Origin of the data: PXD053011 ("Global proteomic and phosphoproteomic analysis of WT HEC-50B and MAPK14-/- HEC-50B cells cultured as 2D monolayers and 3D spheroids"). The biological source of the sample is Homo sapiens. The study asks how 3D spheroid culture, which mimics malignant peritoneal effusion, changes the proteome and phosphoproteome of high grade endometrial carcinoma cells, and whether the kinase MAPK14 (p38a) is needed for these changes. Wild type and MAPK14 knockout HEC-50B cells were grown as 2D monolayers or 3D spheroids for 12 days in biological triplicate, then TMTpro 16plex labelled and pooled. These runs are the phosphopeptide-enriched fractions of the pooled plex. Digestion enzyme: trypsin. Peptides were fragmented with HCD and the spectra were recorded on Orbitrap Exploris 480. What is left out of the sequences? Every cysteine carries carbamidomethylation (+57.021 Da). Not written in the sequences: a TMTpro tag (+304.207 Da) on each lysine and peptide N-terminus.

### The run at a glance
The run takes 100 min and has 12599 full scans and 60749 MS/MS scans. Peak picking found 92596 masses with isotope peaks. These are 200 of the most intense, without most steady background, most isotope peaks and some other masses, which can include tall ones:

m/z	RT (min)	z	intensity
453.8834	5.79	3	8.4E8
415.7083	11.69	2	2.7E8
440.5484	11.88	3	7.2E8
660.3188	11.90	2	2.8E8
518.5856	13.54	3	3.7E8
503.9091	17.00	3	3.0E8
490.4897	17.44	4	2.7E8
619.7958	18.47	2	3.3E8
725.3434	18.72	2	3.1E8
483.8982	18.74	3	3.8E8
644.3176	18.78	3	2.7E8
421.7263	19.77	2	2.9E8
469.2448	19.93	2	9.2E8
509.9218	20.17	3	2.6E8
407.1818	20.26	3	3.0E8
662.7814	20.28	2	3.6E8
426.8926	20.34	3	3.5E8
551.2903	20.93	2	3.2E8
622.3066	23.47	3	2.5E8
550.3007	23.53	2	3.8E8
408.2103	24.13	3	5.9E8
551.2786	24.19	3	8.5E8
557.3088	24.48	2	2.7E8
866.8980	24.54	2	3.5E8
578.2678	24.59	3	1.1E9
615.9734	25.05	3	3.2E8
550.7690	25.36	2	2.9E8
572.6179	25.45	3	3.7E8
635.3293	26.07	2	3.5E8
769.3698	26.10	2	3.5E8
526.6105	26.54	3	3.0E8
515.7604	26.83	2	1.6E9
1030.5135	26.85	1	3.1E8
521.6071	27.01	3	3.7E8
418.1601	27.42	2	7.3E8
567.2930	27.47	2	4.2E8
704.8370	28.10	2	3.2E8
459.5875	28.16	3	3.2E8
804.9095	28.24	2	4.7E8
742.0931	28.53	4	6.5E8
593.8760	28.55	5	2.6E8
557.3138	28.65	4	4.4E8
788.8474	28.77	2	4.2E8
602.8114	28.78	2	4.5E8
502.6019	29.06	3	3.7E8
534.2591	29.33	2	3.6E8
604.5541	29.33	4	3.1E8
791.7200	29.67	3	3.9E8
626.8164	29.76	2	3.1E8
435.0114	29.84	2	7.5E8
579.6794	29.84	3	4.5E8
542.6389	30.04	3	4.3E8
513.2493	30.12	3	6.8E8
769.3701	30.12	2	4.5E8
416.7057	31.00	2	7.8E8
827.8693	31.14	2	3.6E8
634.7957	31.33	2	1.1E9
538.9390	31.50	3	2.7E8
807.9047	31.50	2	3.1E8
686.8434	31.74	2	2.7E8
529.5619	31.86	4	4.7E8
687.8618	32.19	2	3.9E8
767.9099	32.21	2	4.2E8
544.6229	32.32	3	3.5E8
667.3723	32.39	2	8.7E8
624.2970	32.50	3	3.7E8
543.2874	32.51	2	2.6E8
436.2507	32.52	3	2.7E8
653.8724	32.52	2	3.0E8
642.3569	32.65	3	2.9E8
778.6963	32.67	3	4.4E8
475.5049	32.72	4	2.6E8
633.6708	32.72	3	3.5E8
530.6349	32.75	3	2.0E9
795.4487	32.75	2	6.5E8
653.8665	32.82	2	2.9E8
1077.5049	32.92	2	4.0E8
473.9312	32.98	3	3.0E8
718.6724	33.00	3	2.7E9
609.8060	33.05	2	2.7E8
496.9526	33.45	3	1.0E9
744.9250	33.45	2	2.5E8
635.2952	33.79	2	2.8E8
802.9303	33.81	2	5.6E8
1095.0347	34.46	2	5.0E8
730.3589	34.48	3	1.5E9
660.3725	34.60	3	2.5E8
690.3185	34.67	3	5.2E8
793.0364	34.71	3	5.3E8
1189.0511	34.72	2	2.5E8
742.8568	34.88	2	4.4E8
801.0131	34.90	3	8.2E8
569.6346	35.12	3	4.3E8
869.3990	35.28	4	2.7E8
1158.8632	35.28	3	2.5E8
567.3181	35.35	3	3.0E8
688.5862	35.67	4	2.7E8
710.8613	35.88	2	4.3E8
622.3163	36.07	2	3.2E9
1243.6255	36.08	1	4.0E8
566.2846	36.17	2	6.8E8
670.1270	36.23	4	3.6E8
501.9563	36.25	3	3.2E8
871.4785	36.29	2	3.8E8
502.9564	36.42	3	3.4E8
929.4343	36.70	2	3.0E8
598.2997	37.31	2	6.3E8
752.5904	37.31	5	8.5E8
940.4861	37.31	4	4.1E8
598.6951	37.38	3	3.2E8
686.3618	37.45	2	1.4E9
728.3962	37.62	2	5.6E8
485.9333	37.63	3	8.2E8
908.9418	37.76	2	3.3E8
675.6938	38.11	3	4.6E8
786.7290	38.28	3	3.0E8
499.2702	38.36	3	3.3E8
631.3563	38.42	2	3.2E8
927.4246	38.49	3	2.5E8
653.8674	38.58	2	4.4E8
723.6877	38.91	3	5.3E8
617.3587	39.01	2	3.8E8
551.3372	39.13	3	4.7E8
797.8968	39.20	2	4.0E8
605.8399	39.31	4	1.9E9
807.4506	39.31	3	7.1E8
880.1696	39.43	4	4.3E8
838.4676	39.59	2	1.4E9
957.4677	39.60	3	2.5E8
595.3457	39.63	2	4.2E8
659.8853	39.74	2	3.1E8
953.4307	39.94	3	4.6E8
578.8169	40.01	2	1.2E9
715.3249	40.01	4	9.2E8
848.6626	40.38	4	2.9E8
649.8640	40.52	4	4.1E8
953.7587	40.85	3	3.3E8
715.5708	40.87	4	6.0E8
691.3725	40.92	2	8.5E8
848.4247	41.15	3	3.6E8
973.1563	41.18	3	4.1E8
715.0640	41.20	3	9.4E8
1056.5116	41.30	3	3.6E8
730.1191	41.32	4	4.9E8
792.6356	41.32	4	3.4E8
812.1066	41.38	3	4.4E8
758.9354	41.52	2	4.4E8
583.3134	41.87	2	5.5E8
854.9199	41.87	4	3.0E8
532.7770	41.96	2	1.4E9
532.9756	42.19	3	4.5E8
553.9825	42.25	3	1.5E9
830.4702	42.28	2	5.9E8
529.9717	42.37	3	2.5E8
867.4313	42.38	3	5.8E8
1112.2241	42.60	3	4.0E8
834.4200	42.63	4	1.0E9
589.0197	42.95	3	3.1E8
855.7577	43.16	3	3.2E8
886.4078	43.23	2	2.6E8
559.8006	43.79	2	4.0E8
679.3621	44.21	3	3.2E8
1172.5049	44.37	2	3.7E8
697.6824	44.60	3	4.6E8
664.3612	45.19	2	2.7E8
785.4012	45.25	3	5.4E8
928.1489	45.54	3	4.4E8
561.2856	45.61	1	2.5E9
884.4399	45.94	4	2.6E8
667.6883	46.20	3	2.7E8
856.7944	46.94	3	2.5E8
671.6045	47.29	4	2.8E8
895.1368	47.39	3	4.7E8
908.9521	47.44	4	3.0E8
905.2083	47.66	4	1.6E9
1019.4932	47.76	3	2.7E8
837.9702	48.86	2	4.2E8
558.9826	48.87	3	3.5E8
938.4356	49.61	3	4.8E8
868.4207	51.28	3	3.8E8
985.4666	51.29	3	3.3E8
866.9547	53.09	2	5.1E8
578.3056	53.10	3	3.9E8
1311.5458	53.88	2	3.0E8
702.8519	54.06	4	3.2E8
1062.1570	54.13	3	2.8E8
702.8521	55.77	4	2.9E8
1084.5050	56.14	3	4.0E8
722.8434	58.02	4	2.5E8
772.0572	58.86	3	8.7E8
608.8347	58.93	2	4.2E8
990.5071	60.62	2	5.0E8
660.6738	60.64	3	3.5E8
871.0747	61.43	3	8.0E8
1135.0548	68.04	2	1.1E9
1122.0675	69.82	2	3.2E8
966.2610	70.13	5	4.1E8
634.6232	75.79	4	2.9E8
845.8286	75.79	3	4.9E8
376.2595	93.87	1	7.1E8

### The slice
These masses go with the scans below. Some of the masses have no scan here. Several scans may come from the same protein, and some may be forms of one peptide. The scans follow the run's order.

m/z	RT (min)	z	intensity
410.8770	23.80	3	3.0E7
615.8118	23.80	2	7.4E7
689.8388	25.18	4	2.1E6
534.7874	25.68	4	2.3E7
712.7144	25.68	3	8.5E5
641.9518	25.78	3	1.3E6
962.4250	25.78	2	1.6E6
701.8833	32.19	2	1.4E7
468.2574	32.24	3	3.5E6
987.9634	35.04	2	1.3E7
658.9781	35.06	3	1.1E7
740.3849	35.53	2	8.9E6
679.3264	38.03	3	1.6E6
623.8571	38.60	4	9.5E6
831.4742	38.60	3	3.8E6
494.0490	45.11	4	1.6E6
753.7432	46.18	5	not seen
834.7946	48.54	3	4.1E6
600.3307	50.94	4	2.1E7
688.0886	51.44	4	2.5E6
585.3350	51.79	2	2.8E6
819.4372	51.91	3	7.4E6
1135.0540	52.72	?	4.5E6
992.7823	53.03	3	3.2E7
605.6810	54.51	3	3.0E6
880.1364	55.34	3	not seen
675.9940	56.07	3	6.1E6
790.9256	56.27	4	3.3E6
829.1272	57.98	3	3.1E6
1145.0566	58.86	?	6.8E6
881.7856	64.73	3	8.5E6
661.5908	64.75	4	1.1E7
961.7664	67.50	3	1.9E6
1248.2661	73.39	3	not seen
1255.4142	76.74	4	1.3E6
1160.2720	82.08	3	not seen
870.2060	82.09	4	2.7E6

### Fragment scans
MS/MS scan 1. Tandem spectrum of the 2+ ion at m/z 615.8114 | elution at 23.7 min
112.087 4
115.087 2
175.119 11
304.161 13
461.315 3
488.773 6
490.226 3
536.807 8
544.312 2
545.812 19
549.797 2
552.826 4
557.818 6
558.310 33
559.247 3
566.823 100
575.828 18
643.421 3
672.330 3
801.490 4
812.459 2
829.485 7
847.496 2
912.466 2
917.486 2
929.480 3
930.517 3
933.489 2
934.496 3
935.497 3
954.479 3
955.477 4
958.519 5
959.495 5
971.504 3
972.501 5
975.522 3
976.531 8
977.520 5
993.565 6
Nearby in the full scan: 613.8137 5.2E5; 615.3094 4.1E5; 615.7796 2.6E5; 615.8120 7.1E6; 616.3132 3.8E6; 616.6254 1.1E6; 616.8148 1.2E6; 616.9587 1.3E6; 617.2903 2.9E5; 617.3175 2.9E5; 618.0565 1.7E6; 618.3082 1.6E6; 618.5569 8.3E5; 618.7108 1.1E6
Proposed peptide: RLS[Phospho]GEER, probability 0.99
Source protein: M-phase phosphoprotein 8 (MPHOSPH8, Q99549)
Fragment ions: 112.087: R-NH3 immonium, 175.119: y1, 304.161: y2, 461.315: b1, 490.226: y4, 559.247: y5-H3PO4, 566.823: prec-H3PO4 2+, 643.421: b3-H3PO4, 672.330: y6-H3PO4, 829.485: b5-H3PO4, 958.519: b6-H3PO4

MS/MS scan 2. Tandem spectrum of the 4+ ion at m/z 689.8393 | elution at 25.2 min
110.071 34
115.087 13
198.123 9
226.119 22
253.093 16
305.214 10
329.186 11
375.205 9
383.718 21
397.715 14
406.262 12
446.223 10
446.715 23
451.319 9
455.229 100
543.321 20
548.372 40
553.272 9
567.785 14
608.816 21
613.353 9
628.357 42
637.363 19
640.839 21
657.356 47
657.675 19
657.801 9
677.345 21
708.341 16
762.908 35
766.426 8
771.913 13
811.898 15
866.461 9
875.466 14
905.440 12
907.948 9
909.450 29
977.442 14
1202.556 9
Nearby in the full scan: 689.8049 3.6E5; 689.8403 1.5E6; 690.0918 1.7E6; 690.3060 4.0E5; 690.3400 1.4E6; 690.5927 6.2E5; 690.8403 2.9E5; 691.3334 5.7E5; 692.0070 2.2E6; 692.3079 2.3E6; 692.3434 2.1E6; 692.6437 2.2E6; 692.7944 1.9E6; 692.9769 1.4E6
Proposed peptide: THNHDPQPGDPNSRPSS[Phospho]PK, probability 0.75; alternatively THNHDPQPGDPNS[Phospho]RPSSPK, probability 0.15; alternatively THNHDPQPGDPNSRPS[Phospho]SPK, probability 0.10
Positional isomers that this scan does not fully resolve.
Source protein: Epidermal growth factor receptor kinase substrate 8-like protein 3 (EPS8L3, Q8TE67)
Fragment ions (top candidate): 110.071: H immonium, 198.123: internal PQ-CO, 226.119: internal PQ, 253.093: internal HD, 305.214: intact tag, 329.186: b3 2+, 397.715: b4 2+, 406.262: b1, 446.223: b5-H2O 2+, 446.715: b5-NH3 2+, 451.319: y1, 455.229: b5 2+, 543.321: b2, 548.372: y2, 567.785: b7 2+, 628.357: y9-H3PO4 2+, 677.345: y9 2+, 762.908: y12-H3PO4 2+, 811.898: y12 2+, 875.466: y14-H3PO4 2+, 909.450: b5

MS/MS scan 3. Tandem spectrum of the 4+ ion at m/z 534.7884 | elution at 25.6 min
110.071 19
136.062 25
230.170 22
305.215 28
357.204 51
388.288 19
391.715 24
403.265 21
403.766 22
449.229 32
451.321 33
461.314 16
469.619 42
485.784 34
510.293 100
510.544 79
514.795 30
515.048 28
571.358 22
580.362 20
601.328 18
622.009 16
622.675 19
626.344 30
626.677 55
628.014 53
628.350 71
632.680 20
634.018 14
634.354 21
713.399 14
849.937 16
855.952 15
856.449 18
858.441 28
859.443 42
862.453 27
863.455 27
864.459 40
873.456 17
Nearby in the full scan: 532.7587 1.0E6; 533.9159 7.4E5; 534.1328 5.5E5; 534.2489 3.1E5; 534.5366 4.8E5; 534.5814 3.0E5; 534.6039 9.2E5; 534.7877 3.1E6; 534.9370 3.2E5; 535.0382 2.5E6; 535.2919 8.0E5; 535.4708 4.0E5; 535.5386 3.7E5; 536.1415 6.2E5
Proposed peptide: RHDS[Phospho]DKEEK, probability 0.99
Source protein: M-phase phosphoprotein 8 (MPHOSPH8, Q99549)
Fragment ions: 110.071: H immonium, 305.215: intact tag, 357.204: b3 2+, 391.715: b4-H3PO4 2+, 449.229: b5-H3PO4 2+, 451.321: y1, 461.314: b1, 510.293: prec-H3PO4 4+, 510.544: prec-H3PO4 4+ M+1, 571.358: y4 2+, 580.362: y2, 713.399: b3

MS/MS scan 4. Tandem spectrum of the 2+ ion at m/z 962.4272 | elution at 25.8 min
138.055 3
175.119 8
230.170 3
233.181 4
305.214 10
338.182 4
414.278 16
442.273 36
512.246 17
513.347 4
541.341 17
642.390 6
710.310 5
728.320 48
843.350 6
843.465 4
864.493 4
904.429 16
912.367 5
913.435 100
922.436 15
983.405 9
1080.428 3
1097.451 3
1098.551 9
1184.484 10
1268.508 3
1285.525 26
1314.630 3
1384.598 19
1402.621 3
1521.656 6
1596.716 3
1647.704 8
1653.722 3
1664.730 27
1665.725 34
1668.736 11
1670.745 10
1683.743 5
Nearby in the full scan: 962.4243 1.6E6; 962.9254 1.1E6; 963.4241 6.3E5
Proposed peptide: HVTSNAS[Phospho]DSESSYR, probability 0.98
Source protein: Disks large homolog 1 (DLG1, Q12959)
Fragment ions: 175.119: y1, 305.214: intact tag, 338.182: y2, 414.278: a1, 442.273: b1, 512.246: y4, 513.347: a2, 541.341: b2, 642.390: b3, 710.310: y6-H2O, 728.320: y6, 843.350: y7, 843.465: b5, 912.367: y8-H3PO4, 913.435: prec-H3PO4 2+, 983.405: y9-H3PO4, 1097.451: y10-H3PO4, 1098.551: b8-H3PO4, 1184.484: y11-H3PO4, 1285.525: y12-H3PO4, 1314.630: b10-H3PO4, 1384.598: y13-H3PO4

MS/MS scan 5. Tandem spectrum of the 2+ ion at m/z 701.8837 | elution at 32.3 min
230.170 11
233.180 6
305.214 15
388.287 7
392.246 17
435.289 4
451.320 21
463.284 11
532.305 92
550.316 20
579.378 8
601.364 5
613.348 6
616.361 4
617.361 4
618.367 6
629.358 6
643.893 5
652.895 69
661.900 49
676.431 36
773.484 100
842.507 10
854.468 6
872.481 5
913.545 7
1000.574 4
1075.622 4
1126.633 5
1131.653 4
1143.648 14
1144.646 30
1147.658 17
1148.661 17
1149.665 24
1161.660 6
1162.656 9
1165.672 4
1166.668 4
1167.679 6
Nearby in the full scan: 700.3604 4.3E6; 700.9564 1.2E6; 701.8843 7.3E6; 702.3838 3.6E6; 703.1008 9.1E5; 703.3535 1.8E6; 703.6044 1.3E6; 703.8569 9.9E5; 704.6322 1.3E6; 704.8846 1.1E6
Proposed peptide: SAS[Phospho]PPQK, probability 0.99
Source protein: RNA polymerase II elongation factor ELL (ELL, P55199)
Fragment ions: 305.214: intact tag, 392.246: b1, 435.289: a2, 451.320: y1, 463.284: b2, 532.305: b3-H3PO4, 579.378: y2, 629.358: b4-H3PO4, 652.895: prec-H3PO4 2+, 676.431: y3, 773.484: y4, 842.507: y5-H3PO4, 854.468: b6-H3PO4, 913.545: y6-H3PO4

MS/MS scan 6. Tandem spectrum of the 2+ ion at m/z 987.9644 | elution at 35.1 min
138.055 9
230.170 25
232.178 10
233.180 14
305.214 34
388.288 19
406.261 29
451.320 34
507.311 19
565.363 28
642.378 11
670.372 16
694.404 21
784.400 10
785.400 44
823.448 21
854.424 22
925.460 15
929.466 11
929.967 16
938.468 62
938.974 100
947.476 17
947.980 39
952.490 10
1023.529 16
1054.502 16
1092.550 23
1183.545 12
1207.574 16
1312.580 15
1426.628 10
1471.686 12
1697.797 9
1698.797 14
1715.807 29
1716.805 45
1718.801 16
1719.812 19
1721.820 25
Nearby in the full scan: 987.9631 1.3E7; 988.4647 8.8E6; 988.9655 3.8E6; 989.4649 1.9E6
Proposed peptide: TTYDS[Phospho]AEEENK, probability 0.99
Source protein: Claspin (CLSPN, Q9HAW4)
Fragment ions: 305.214: intact tag, 406.261: b1, 451.320: y1, 507.311: b2, 565.363: y2, 642.378: a3, 670.372: b3, 694.404: y3, 785.400: b4, 823.448: y4, 854.424: b5-H3PO4, 925.460: b6-H3PO4, 938.974: prec-H3PO4 2+, 952.490: y5, 1023.529: y6, 1054.502: b7-H3PO4, 1092.550: y7-H3PO4, 1183.545: b8-H3PO4, 1207.574: y8-H3PO4, 1312.580: b9-H3PO4, 1426.628: b10-H3PO4, 1471.686: y10-H3PO4

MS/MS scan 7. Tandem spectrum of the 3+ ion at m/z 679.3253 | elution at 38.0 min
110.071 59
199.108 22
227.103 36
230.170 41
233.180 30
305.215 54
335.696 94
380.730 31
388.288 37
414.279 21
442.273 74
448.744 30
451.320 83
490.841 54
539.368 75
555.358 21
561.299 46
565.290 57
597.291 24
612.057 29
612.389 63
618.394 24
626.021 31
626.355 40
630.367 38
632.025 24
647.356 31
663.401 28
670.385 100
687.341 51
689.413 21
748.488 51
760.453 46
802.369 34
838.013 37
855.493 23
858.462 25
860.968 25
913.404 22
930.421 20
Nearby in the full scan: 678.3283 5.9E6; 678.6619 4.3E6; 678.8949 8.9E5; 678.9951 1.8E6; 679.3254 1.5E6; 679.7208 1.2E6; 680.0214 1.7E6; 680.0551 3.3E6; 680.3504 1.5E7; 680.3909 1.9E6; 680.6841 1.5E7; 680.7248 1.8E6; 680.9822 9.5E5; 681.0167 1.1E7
Proposed peptide: HNSY[Phospho]TCEATHK, probability 0.60; alternatively HNS[Phospho]YTCEATHK, probability 0.25
Positional isomers that this scan does not fully resolve.
Fragment ions (top candidate): 110.071: H immonium, 380.730: y4 2+, 414.279: a1, 442.273: b1, 451.320: y1, 689.413: y3, 760.453: y4

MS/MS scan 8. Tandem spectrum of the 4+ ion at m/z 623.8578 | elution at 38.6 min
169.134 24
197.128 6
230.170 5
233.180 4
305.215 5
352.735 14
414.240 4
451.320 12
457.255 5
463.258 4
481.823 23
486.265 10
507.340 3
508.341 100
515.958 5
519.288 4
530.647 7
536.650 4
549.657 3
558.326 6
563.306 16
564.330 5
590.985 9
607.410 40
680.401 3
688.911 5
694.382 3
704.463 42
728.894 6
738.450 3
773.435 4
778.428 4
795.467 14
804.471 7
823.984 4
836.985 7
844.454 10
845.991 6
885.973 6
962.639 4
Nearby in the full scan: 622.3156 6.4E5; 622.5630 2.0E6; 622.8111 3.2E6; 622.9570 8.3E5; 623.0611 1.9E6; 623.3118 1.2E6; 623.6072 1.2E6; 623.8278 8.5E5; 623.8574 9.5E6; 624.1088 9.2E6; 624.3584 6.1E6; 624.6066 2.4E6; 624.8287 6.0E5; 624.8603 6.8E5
Proposed peptide: KRS[Phospho]PTESVNTPVGK, probability 0.98
Source protein: MAP kinase-activating death domain protein (MADD, Q8WXG6)
Fragment ions: 169.134: internal PV-CO, 197.128: internal PV, 305.215: intact tag, 352.735: y4 2+, 451.320: y1, 463.258: b6 3+, 481.823: b3-H3PO4 2+, 508.341: y2, 563.306: b9 3+, 607.410: y3, 688.911: b7-H3PO4 2+, 694.382: b6 2+, 704.463: y4, 728.894: b7-H2O 2+, 738.450: b8-H3PO4 2+, 778.428: b8-H2O 2+, 795.467: b9-H3PO4 2+, 844.454: b9 2+, 845.991: b10-H3PO4 2+, 885.973: b10-H2O 2+, 962.639: b3-H3PO4

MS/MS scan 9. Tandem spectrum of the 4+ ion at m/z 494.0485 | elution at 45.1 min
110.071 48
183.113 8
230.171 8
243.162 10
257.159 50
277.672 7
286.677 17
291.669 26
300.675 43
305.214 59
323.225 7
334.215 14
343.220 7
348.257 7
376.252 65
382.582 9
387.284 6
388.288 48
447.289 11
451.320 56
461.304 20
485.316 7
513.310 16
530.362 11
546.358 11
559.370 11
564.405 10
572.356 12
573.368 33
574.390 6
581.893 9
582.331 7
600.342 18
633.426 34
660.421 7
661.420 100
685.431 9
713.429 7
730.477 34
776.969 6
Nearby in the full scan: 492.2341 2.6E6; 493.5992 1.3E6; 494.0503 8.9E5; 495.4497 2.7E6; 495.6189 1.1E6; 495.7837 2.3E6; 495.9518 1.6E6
Proposed peptide: AHSLKPS[Phospho]IK, probability 0.99
Source protein: MAP kinase-activating death domain protein (MADD, Q8WXG6)
Fragment ions: 110.071: H immonium, 257.159: b2 2+, 291.669: b3-H2O 2+, 300.675: b3 2+, 305.214: intact tag, 348.257: a1, 376.252: b1, 382.582: b5 3+, 451.320: y1, 485.316: a2, 513.310: b2, 530.362: internal KP, 564.405: y2, 573.368: b5 2+, 581.893: y5-H3PO4 2+, 582.331: b3-H2O, 600.342: b3, 633.426: y3-H3PO4, 685.431: a4, 713.429: b4, 730.477: y4-H3PO4

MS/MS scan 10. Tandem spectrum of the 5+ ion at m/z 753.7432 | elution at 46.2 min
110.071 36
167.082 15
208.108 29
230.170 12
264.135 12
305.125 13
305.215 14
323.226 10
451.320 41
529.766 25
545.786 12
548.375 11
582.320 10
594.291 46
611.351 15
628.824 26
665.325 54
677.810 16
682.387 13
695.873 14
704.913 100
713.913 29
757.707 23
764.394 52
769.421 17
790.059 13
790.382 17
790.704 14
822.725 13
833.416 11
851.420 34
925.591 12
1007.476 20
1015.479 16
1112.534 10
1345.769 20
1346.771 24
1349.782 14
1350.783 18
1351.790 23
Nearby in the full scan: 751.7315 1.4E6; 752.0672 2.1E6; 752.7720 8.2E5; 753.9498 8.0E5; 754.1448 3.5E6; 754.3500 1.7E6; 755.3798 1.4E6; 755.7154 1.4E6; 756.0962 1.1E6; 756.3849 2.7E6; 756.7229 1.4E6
Proposed peptide: CEAVSSS[Phospho]PPPPPCAQNPLHPS[Phospho]PSHSACK, probability 0.70; alternatively CEAVSS[Phospho]SPPPPPCAQNPLHPS[Phospho]PSHSACK, probability 0.15
Positional isomers that this scan does not fully resolve.
Source protein: Homeobox protein Hox-B4 (HOXB4, P17483)
Fragment ions (top candidate): 110.071: H immonium, 305.215: intact tag, 451.320: y1, 545.786: y7 2+, 594.291: b2, 611.351: y2, 628.824: y9-H3PO4 2+, 665.325: b3, 677.810: y9 2+, 682.387: y3, 764.394: b4, 769.421: y4, 822.725: y19 3+, 833.416: b5-H2O, 851.420: b5, 1007.476: b7-H3PO4

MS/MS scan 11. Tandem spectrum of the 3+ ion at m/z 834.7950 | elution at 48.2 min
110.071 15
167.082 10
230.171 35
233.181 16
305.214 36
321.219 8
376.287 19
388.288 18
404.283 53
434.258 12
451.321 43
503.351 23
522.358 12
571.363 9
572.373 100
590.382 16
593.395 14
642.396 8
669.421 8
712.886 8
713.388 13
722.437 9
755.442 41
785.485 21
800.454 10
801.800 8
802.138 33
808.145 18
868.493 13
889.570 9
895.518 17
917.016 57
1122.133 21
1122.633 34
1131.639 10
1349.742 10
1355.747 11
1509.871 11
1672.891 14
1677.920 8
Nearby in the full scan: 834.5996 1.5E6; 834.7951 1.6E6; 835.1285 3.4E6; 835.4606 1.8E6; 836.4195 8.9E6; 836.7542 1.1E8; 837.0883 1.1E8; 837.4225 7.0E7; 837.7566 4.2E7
Proposed peptide: VVS[Phospho]PPEPEKEEAAK, probability 0.99
Source protein: Cell cycle and apoptosis regulator protein 2 (CCAR2, Q8N163)
Fragment ions: 305.214: intact tag, 376.287: a1, 404.283: b1, 451.321: y1, 503.351: b2, 522.358: y2, 572.373: b3-H3PO4, 593.395: y3, 642.396: y6 2+, 669.421: b4-H3PO4, 722.437: y4, 755.442: y8 2+, 802.138: prec-H3PO4 3+, 868.493: y10 2+, 895.518: b6-H3PO4, 917.016: y11 2+, 1509.871: y8

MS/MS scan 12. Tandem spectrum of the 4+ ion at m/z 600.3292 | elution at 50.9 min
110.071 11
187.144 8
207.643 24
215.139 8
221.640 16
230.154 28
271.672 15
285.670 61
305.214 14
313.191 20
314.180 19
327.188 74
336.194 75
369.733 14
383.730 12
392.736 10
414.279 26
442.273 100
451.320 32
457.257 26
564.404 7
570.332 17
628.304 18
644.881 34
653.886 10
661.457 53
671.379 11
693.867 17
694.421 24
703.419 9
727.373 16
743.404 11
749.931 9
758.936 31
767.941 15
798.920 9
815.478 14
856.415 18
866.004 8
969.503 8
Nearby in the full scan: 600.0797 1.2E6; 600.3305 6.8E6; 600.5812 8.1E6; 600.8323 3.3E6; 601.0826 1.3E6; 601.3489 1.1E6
Proposed peptide: HQTLEVSLSRDS[Phospho]PLK, probability 0.70; alternatively HQTLEVSLS[Phospho]RDSPLK, probability 0.15; alternatively HQTLEVS[Phospho]LSRDSPLK, probability 0.10
Positional isomers that this scan does not fully resolve.
Source protein: NFATC2-interacting protein (NFATC2IP, Q8NCF5)
Fragment ions (top candidate): 110.071: H immonium, 187.144: internal TL-CO, 215.139: internal TL, 221.640: b1 2+, 285.670: b2 2+, 305.214: intact tag, 327.188: b3-H2O 2+, 336.194: b3 2+, 383.730: b4-H2O 2+, 392.736: b4 2+, 414.279: a1, 442.273: b1, 451.320: y1, 457.257: b5 2+, 564.404: y2, 570.332: b2, 644.881: y9-H3PO4 2+, 661.457: y3, 671.379: b3, 693.867: y9 2+, 694.421: y10-H3PO4 2+, 743.404: y10 2+, 758.936: y11-H3PO4 2+, 798.920: y11-H2O 2+, 815.478: y12-H3PO4 2+, 866.004: y13-H3PO4 2+

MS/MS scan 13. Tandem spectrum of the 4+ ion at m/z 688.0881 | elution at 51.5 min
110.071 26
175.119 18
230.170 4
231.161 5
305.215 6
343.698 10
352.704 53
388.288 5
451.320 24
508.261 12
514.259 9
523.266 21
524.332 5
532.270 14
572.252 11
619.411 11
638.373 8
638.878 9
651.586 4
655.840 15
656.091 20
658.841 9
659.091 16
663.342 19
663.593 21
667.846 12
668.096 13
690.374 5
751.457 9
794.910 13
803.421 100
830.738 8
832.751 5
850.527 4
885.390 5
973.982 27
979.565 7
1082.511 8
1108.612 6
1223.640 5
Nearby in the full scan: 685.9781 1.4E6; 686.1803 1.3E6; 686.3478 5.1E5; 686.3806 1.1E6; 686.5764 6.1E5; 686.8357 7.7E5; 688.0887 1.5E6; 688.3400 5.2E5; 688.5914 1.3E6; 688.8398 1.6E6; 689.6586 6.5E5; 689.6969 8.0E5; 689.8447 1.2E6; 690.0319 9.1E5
Proposed peptide: RSSS[Phospho]PEDPERDEEVLNHVLR as its M+1 isotope, probability 0.90
Source protein: Epidermal growth factor receptor kinase substrate 8-like protein 3 (EPS8L3, Q8TE67)
Fragment ions: 110.071: H immonium, 175.119: y1, 231.161: b1 2+, 305.215: intact tag, 352.704: b4-H3PO4 2+, 523.266: b7-H3PO4 2+, 524.332: y4, 572.252: b7 2+, 638.373: y5, 663.342: prec-H3PO4 4+, 663.593: prec-H3PO4 4+ M+1, 690.374: y11 2+, 751.457: y6, 794.910: y13-NH3 2+, 803.421: y13 2+, 850.527: y7, 885.390: b12 2+, 973.982: y16 2+, 979.565: y8, 1108.612: y9, 1223.640: y10

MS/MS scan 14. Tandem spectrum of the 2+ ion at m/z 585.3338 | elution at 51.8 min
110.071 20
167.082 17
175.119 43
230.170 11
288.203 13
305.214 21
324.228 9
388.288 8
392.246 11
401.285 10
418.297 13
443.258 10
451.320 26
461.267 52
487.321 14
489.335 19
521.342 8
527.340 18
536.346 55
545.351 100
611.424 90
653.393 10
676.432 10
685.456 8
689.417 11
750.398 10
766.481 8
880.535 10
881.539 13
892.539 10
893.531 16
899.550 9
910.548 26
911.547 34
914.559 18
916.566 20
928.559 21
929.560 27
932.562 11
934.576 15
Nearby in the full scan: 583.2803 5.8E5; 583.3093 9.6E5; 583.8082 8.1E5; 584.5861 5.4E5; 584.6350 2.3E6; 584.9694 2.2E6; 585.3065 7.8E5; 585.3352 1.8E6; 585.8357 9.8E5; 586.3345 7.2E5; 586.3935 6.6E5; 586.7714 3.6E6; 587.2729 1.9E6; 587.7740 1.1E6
Proposed peptide: SS[Phospho]PLLLR, probability 0.98
Source protein: Ankyrin repeat domain-containing protein SOWAHA (SOWAHA, Q2M3V2)
Fragment ions: 175.119: y1, 288.203: y2, 305.214: intact tag, 324.228: internal PLL, 392.246: b1, 401.285: y3, 461.267: b2-H3PO4, 536.346: prec-H3PO4 2+, 611.424: y5

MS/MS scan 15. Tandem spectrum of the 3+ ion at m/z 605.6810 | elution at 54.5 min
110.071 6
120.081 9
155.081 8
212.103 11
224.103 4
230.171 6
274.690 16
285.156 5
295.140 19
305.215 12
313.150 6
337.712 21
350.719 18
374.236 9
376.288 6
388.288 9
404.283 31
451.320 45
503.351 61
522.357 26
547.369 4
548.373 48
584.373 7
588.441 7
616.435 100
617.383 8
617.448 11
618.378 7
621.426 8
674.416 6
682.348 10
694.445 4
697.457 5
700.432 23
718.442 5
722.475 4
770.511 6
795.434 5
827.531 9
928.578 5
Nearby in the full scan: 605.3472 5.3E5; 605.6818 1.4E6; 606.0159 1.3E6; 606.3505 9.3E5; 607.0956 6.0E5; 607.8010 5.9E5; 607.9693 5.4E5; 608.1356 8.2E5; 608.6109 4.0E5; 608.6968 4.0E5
Proposed peptide: S[Phospho]PLLNSPTVAK, probability 0.99
Source protein: Homeobox protein Hox-A3 (HOXA3, O43365)
Fragment ions: 305.215: intact tag, 451.320: y1, 522.357: y2, 584.373: b3-H3PO4, 621.426: y3, 682.348: b3, 697.457: b4-H3PO4, 722.475: y4, 795.434: b4

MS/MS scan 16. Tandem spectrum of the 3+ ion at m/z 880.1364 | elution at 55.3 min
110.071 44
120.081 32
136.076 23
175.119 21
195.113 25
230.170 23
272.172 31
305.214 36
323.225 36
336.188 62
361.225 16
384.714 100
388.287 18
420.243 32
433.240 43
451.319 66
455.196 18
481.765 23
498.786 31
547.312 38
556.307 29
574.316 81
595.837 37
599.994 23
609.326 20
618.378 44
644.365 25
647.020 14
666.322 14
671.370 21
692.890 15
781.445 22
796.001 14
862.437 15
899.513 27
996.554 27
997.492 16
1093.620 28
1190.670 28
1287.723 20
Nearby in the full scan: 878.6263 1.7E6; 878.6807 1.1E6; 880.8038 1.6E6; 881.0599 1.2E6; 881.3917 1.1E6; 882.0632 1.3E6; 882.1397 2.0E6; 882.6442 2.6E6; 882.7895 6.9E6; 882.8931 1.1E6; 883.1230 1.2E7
Proposed peptide: DPGPPPPPPPPPPPPPPPGLS[Phospho]PR, probability 0.90
Source protein: Homeobox protein Hox-B4 (HOXB4, P17483)
Fragment ions: 175.119: y1, 195.113: internal PP, 272.172: y2, 305.214: intact tag, 420.243: b1, 498.786: y10-H3PO4 2+, 547.312: y11-H3PO4 2+, 556.307: b3-H2O, 574.316: b3, 595.837: y12-H3PO4 2+, 644.365: y13-H3PO4 2+, 671.370: b4, 692.890: y14-H3PO4 2+, 899.513: y9-H3PO4, 997.492: y9, 1093.620: y11-H3PO4, 1190.670: y12-H3PO4, 1287.723: y13-H3PO4

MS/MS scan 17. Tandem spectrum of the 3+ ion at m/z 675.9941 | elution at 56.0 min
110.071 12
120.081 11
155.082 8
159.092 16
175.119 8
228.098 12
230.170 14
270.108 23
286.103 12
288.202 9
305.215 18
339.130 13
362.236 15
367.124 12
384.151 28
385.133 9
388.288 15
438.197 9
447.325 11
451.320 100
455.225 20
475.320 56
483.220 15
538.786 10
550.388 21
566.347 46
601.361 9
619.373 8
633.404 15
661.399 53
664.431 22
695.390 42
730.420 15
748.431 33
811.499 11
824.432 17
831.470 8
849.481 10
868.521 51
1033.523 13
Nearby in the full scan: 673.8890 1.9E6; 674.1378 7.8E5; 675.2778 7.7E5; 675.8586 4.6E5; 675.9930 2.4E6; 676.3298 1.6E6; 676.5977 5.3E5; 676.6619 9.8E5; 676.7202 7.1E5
Proposed peptide: GLWSTDS[Phospho]AEEDK, probability 0.98
Source protein: M-phase phosphoprotein 8 (MPHOSPH8, Q99549)
Fragment ions: 159.092: W immonium, 305.215: intact tag, 362.236: b1, 447.325: a2, 451.320: y1, 475.320: b2, 566.347: y2, 633.404: a3, 661.399: b3, 695.390: y3, 730.420: b4-H2O, 748.431: b4, 824.432: y4, 831.470: b5-H2O, 849.481: b5, 1033.523: b7-H3PO4

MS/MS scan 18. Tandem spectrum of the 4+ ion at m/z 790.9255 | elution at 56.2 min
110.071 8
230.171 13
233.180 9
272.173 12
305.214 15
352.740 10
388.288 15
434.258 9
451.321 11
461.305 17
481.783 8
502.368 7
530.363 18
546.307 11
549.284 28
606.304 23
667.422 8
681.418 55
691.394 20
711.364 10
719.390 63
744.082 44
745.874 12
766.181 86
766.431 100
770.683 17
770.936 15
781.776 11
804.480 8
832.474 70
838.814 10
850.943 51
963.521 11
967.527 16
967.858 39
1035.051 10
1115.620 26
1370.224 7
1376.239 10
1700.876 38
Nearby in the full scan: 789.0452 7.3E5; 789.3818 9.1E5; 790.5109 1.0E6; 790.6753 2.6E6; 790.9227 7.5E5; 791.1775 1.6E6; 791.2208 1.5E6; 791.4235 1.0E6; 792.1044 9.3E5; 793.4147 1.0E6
Proposed peptide: EDGLLPKPLS[Phospho]SGGEEEEKPR as its M+1 isotope, probability 0.85; alternatively EDGLLPKPLSS[Phospho]GGEEEEKPR as its M+1 isotope, probability 0.10
Positional isomers that this scan does not fully resolve.
Source protein: Cell cycle and apoptosis regulator protein 2 (CCAR2, Q8N163)
Fragment ions (top candidate): 272.173: y2, 305.214: intact tag, 352.740: y3 2+, 434.258: b1, 481.783: y5 2+, 502.368: internal PK-CO, 530.363: internal PK, 546.307: y6 2+, 549.284: b2, 606.304: b3, 681.418: b7 2+, 691.394: a4, 711.364: y10 2+, 719.390: b4, 745.874: y11-H3PO4 2+, 766.181: prec-H3PO4 4+, 766.431: prec-H3PO4 4+ M+1, 804.480: a5, 832.474: b5, 850.943: y13-H3PO4 2+, 1035.051: b14 2+, 1115.620: y15-H3PO4 2+, 1700.876: y13-H3PO4

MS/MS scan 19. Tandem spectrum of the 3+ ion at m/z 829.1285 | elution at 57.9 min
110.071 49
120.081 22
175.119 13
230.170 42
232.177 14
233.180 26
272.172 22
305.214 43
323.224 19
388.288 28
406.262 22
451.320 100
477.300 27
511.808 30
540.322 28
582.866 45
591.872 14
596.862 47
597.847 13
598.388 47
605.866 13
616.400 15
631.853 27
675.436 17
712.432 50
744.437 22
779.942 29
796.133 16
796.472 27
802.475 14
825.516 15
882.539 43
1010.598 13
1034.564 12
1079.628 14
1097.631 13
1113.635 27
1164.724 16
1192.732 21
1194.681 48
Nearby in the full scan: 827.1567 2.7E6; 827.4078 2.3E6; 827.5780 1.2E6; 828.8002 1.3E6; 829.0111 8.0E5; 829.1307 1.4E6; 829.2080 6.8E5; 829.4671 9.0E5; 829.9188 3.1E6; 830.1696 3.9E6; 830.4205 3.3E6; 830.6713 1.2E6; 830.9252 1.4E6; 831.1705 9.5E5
Proposed peptide: TKDS[Phospho]GLPSQGLNFK as its M+1 isotope, probability 0.99
Source protein: Disks large homolog 1 (DLG1, Q12959)
Fragment ions: 120.081: F immonium, 305.214: intact tag, 406.262: b1, 451.320: y1, 477.300: b3 2+, 511.808: b4-H3PO4 2+, 540.322: b5-H3PO4 2+, 596.862: b6-H3PO4 2+, 597.847: y8 2+, 598.388: y2, 712.432: y3, 796.133: prec-H3PO4 3+, 796.472: prec-H3PO4 3+ M+1, 825.516: y4, 882.539: y5, 1010.598: y6, 1079.628: b5-H3PO4, 1097.631: y7, 1194.681: y8

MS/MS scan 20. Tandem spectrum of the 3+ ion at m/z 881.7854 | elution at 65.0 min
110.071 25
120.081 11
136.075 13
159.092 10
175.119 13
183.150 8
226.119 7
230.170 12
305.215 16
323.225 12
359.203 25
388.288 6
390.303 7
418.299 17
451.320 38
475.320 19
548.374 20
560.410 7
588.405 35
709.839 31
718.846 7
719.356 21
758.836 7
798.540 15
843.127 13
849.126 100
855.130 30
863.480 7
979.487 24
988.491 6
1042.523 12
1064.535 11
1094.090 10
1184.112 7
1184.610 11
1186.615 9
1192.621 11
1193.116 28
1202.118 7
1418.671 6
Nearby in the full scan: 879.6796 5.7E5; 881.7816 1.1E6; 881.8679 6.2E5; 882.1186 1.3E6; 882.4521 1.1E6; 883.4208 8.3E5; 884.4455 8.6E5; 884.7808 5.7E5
Proposed peptide: LGLPLLTDCAQPSRPHGS[Phospho]PSR, probability 0.85
Source protein: RNA polymerase II elongation factor ELL (ELL, P55199)
Fragment ions: 110.071: H immonium, 175.119: y1, 226.119: internal QP, 305.215: intact tag, 359.203: y3, 390.303: a1, 418.299: b1, 475.320: b2, 560.410: a3, 588.405: b3, 709.839: y13-H3PO4 2+, 719.356: y7-H3PO4, 758.836: y13 2+, 798.540: b5, 849.126: prec-H3PO4 3+, 979.487: y18-H3PO4 2+, 1064.535: y20-H3PO4 2+, 1094.090: b18-H3PO4 2+, 1418.671: y13-H3PO4

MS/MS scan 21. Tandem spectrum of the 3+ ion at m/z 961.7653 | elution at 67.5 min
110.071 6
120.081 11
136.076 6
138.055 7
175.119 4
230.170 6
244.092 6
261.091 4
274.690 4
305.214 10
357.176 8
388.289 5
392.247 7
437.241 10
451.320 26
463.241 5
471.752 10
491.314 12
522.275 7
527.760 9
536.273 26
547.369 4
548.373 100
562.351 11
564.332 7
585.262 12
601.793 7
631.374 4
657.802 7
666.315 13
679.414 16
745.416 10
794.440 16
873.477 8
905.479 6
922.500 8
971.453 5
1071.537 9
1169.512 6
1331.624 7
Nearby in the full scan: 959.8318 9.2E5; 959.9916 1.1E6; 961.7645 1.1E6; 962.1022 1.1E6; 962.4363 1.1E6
Proposed peptide: SVAS[Phospho]NQS[Phospho]EMEFSSLQDMPK, probability 0.95
Source protein: Cell cycle and apoptosis regulator protein 2 (CCAR2, Q8N163)
Fragment ions: 120.081: F immonium, 244.092: internal QD, 261.091: internal EM, 274.690: y2 2+, 305.214: intact tag, 357.176: internal LQD, 392.247: b1, 451.320: y1, 491.314: b2, 548.373: y2, 562.351: b3, 631.374: b4-H3PO4, 679.414: y3, 745.416: b5-H3PO4, 794.440: y4, 873.477: b6-H3PO4, 905.479: y5-NH3, 922.500: y5, 971.453: b6, 1169.512: b8-H3PO4

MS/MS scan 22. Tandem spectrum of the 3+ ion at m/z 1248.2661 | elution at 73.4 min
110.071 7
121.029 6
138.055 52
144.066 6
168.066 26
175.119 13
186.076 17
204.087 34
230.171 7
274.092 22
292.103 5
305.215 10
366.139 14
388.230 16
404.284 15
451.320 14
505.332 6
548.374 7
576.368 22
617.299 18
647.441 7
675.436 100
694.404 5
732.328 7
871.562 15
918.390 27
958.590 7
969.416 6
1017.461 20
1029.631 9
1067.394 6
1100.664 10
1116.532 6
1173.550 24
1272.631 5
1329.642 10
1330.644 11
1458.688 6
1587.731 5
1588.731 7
Proposed peptide: VTAVPVSAADS[Phospho]TEELAEVEEGVGVVGEDNDAAAR as its M+2 isotope, probability 0.75; alternatively VTAVPVSAADST[Phospho]EELAEVEEGVGVVGEDNDAAAR as its M+2 isotope, probability 0.20
Positional isomers that this scan does not fully resolve.
Source protein: M-phase phosphoprotein 8 (MPHOSPH8, Q99549)
Fragment ions (top candidate): 175.119: y1, 305.215: intact tag, 388.230: y4, 404.284: b1, 505.332: b2, 548.374: a3, 576.368: b3, 617.299: y6, 647.441: a4, 675.436: b4, 732.328: y7, 871.562: b6, 918.390: y9, 958.590: b7, 1017.461: y10, 1029.631: b8, 1100.664: b9, 1116.532: y11, 1173.550: y12, 1272.631: y13, 1329.642: y14, 1330.644: y14 M+1, 1458.688: y15, 1587.731: y16, 1588.731: y16 M+1

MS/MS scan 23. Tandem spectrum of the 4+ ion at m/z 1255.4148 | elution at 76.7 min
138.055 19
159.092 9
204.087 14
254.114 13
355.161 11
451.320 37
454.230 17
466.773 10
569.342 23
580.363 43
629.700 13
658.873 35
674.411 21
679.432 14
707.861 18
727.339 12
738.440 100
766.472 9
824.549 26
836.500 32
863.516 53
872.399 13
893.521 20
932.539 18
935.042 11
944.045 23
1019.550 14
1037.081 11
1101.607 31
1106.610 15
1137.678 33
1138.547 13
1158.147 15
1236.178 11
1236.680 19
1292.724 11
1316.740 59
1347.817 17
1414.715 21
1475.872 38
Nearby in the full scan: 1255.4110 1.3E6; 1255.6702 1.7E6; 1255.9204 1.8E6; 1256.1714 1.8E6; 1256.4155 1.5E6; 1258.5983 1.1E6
Proposed peptide: SKPSEPIQPVNTWEISSLPSSTVTSETLPSSLS[Phospho]PSVEK, probability 0.90
Source protein: Disks large homolog 1 (DLG1, Q12959)
Fragment ions: 159.092: W immonium, 451.320: y1, 466.773: y6-H3PO4 2+, 569.342: b5 2+, 580.363: y2, 658.873: y10-H3PO4 2+, 674.411: b7 2+, 679.432: y3, 707.861: y10 2+, 727.339: internal PVNTWE, 738.440: b8 2+, 824.549: b2, 836.500: b10 2+, 863.516: y5, 893.521: b11 2+, 932.539: y6-H3PO4, 935.042: b12-H2O 2+, 944.045: b12 2+, 1037.081: b13 2+, 1101.607: b14 2+, 1137.678: b5, 1158.147: b15 2+, 1236.178: b17-H2O 2+, 1236.680: b17-H2O 2+ M+1, 1292.724: b18-H2O 2+, 1316.740: y10-H3PO4, 1347.817: b7, 1414.715: y10, 1475.872: b8

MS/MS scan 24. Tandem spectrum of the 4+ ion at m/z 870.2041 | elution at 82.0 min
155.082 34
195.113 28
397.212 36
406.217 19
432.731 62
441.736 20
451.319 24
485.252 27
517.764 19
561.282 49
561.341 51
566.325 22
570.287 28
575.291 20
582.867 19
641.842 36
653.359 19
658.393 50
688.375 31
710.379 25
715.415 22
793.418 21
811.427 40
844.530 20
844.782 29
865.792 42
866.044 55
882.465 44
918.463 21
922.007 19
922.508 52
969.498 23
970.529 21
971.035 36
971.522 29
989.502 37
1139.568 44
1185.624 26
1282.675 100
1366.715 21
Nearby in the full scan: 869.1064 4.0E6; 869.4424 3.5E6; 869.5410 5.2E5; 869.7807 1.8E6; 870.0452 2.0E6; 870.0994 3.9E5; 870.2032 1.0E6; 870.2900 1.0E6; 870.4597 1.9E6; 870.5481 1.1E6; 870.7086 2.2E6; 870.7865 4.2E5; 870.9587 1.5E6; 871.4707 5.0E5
Proposed peptide: NFSGTASTSLLGPPPGLLT[Phospho]PPVATELSQNAR, probability 0.40; alternatively NFSGTAST[Phospho]SLLGPPPGLLTPPVATELSQNAR, probability 0.25; alternatively NFSGTASTS[Phospho]LLGPPPGLLTPPVATELSQNAR, probability 0.25
Positional isomers that this scan does not fully resolve.
Source protein: Cell cycle and apoptosis regulator protein 2 (CCAR2, Q8N163)
Fragment ions (top candidate): 155.082: internal GP, 195.113: internal PP, 566.325: b2, 575.291: y5, 641.842: y12 2+, 653.359: b3, 688.375: y6, 710.379: b4, 793.418: b5-H2O, 811.427: b5, 882.465: b6, 918.463: y8, 922.007: y18-H3PO4 2+, 969.498: b7, 970.529: y19-H3PO4 2+, 971.035: y19-H3PO4 2+ M+1, 989.502: y9, 1139.568: b9-H2O, 1185.624: y11, 1282.675: y12, 1366.715: b11-NH3

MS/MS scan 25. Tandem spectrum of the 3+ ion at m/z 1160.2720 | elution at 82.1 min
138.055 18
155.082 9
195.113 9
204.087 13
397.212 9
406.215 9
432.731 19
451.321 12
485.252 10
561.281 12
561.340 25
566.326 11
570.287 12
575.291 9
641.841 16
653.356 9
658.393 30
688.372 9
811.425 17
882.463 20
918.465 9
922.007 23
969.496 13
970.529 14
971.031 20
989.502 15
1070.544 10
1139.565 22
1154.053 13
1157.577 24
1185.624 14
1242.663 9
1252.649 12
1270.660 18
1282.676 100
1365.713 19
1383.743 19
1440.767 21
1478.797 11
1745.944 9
Proposed peptide: NFSGTASTSLLGPPPGLLT[Phospho]PPVATELSQNAR as its M+1 isotope, probability 0.99
Source protein: Cell cycle and apoptosis regulator protein 2 (CCAR2, Q8N163)
Fragment ions: 155.082: internal GP, 195.113: internal PP, 566.326: b2, 575.291: y5, 641.841: y12 2+, 653.356: b3, 688.372: y6, 811.425: b5, 882.463: b6, 918.465: y8, 922.007: y18-H3PO4 2+, 969.496: b7, 970.529: y19-H3PO4 2+, 971.031: y19-H3PO4 2+ M+1, 989.502: y9, 1070.544: b8, 1139.565: b9-H2O, 1157.577: b9, 1185.624: y11, 1242.663: a10, 1252.649: b10-H2O, 1270.660: b10, 1282.676: y12, 1383.743: b11, 1440.767: b12, 1478.797: y14-H3PO4, 1745.944: y17-H3PO4

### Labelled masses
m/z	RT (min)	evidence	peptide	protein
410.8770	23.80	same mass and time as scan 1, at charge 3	RLS[Phospho]GEER	MPHOSPH8
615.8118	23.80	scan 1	RLS[Phospho]GEER	MPHOSPH8
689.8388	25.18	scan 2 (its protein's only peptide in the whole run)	THNHDPQPGDPNSRPSS[Phospho]PK (site uncertain)	EPS8L3 (rests on one peptide)
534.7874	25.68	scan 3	RHDS[Phospho]DKEEK	MPHOSPH8
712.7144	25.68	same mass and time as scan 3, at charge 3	RHDS[Phospho]DKEEK	MPHOSPH8
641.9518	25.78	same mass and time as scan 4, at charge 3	HVTSNAS[Phospho]DSESSYR	DLG1
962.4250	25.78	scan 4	HVTSNAS[Phospho]DSESSYR	DLG1
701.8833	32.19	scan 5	SAS[Phospho]PPQK	ELL
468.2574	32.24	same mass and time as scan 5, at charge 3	SAS[Phospho]PPQK	ELL
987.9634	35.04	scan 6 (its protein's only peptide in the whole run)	TTYDS[Phospho]AEEENK	CLSPN (rests on one peptide)
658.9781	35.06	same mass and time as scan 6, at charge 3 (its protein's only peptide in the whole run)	TTYDS[Phospho]AEEENK	CLSPN (rests on one peptide)
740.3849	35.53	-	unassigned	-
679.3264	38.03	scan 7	HNSY[Phospho]TCEATHK (site uncertain)	-
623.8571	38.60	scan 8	KRS[Phospho]PTESVNTPVGK	MADD
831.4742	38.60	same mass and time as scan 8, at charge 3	KRS[Phospho]PTESVNTPVGK	MADD
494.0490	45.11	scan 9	AHSLKPS[Phospho]IK	MADD
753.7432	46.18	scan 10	CEAVSSS[Phospho]PPPPPCAQNPLHPS[Phospho]PSHSACK (site uncertain)	HOXB4
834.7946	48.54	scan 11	VVS[Phospho]PPEPEKEEAAK	CCAR2
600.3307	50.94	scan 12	HQTLEVSLSRDS[Phospho]PLK (site uncertain)	NFATC2IP
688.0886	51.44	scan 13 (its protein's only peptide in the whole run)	RSSS[Phospho]PEDPERDEEVLNHVLR as its M+1 isotope	EPS8L3 (rests on one peptide)
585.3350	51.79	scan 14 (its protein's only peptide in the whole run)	SS[Phospho]PLLLR	SOWAHA (rests on one peptide)
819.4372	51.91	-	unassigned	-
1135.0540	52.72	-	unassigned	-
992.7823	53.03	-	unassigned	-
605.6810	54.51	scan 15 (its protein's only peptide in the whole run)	S[Phospho]PLLNSPTVAK	HOXA3 (rests on one peptide)
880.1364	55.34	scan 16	DPGPPPPPPPPPPPPPPPGLS[Phospho]PR	HOXB4
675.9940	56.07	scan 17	GLWSTDS[Phospho]AEEDK	MPHOSPH8
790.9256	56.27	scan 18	EDGLLPKPLS[Phospho]SGGEEEEKPR as its M+1 isotope (site uncertain)	CCAR2
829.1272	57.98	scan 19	TKDS[Phospho]GLPSQGLNFK as its M+1 isotope	DLG1
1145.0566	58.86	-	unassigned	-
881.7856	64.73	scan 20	LGLPLLTDCAQPSRPHGS[Phospho]PSR	ELL
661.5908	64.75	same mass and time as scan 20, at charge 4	LGLPLLTDCAQPSRPHGS[Phospho]PSR	ELL
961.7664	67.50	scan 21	SVAS[Phospho]NQS[Phospho]EMEFSSLQDMPK	CCAR2
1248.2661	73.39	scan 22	VTAVPVSAADS[Phospho]TEELAEVEEGVGVVGEDNDAAAR as its M+2 isotope (site uncertain)	MPHOSPH8
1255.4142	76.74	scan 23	SKPSEPIQPVNTWEISSLPSSTVTSETLPSSLS[Phospho]PSVEK	DLG1
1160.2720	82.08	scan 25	NFSGTASTSLLGPPPGLLT[Phospho]PPVATELSQNAR as its M+1 isotope	CCAR2
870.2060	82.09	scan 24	NFSGTASTSLLGPPPGLLT[Phospho]PPVATELSQNAR (site uncertain)	CCAR2

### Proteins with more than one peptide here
- Scans 1, 3, 17 and 22: 4 peptides of M-phase phosphoprotein 8 (MPHOSPH8, Q99549). These scans cover residues 10-43, 390-408 and 422-430 of its 860 residues.
- Scans 2 and 13: 2 peptides of Epidermal growth factor receptor kinase substrate 8-like protein 3 (EPS8L3, Q8TE67). These scans cover residues 228-247 and 429-447 of its 593 residues.
- Scans 4, 19 and 23: 3 peptides of Disks large homolog 1 (DLG1, Q12959). These scans cover residues 70-107, 595-608 and 681-694 of its 904 residues.
- Scans 5 and 20: 2 peptides of RNA polymerase II elongation factor ELL (ELL, P55199). These scans cover residues 317-323 and 425-445 of its 621 residues.
- Scans 8 and 9: 2 peptides of MAP kinase-activating death domain protein (MADD, Q8WXG6). These scans cover residues 1057-1070 and 1256-1264 of its 1647 residues.
- Scans 10 and 16: 2 peptides of Homeobox protein Hox-B4 (HOXB4, P17483). These scans cover residues 70-92 and 110-137 of its 251 residues.
- Scans 11, 18, 21, 24 and 25: 4 peptides of Cell cycle and apoptosis regulator protein 2 (CCAR2, Q8N163). These scans cover residues 17-47, 567-580, 617-636 and 675-693 of its 923 residues.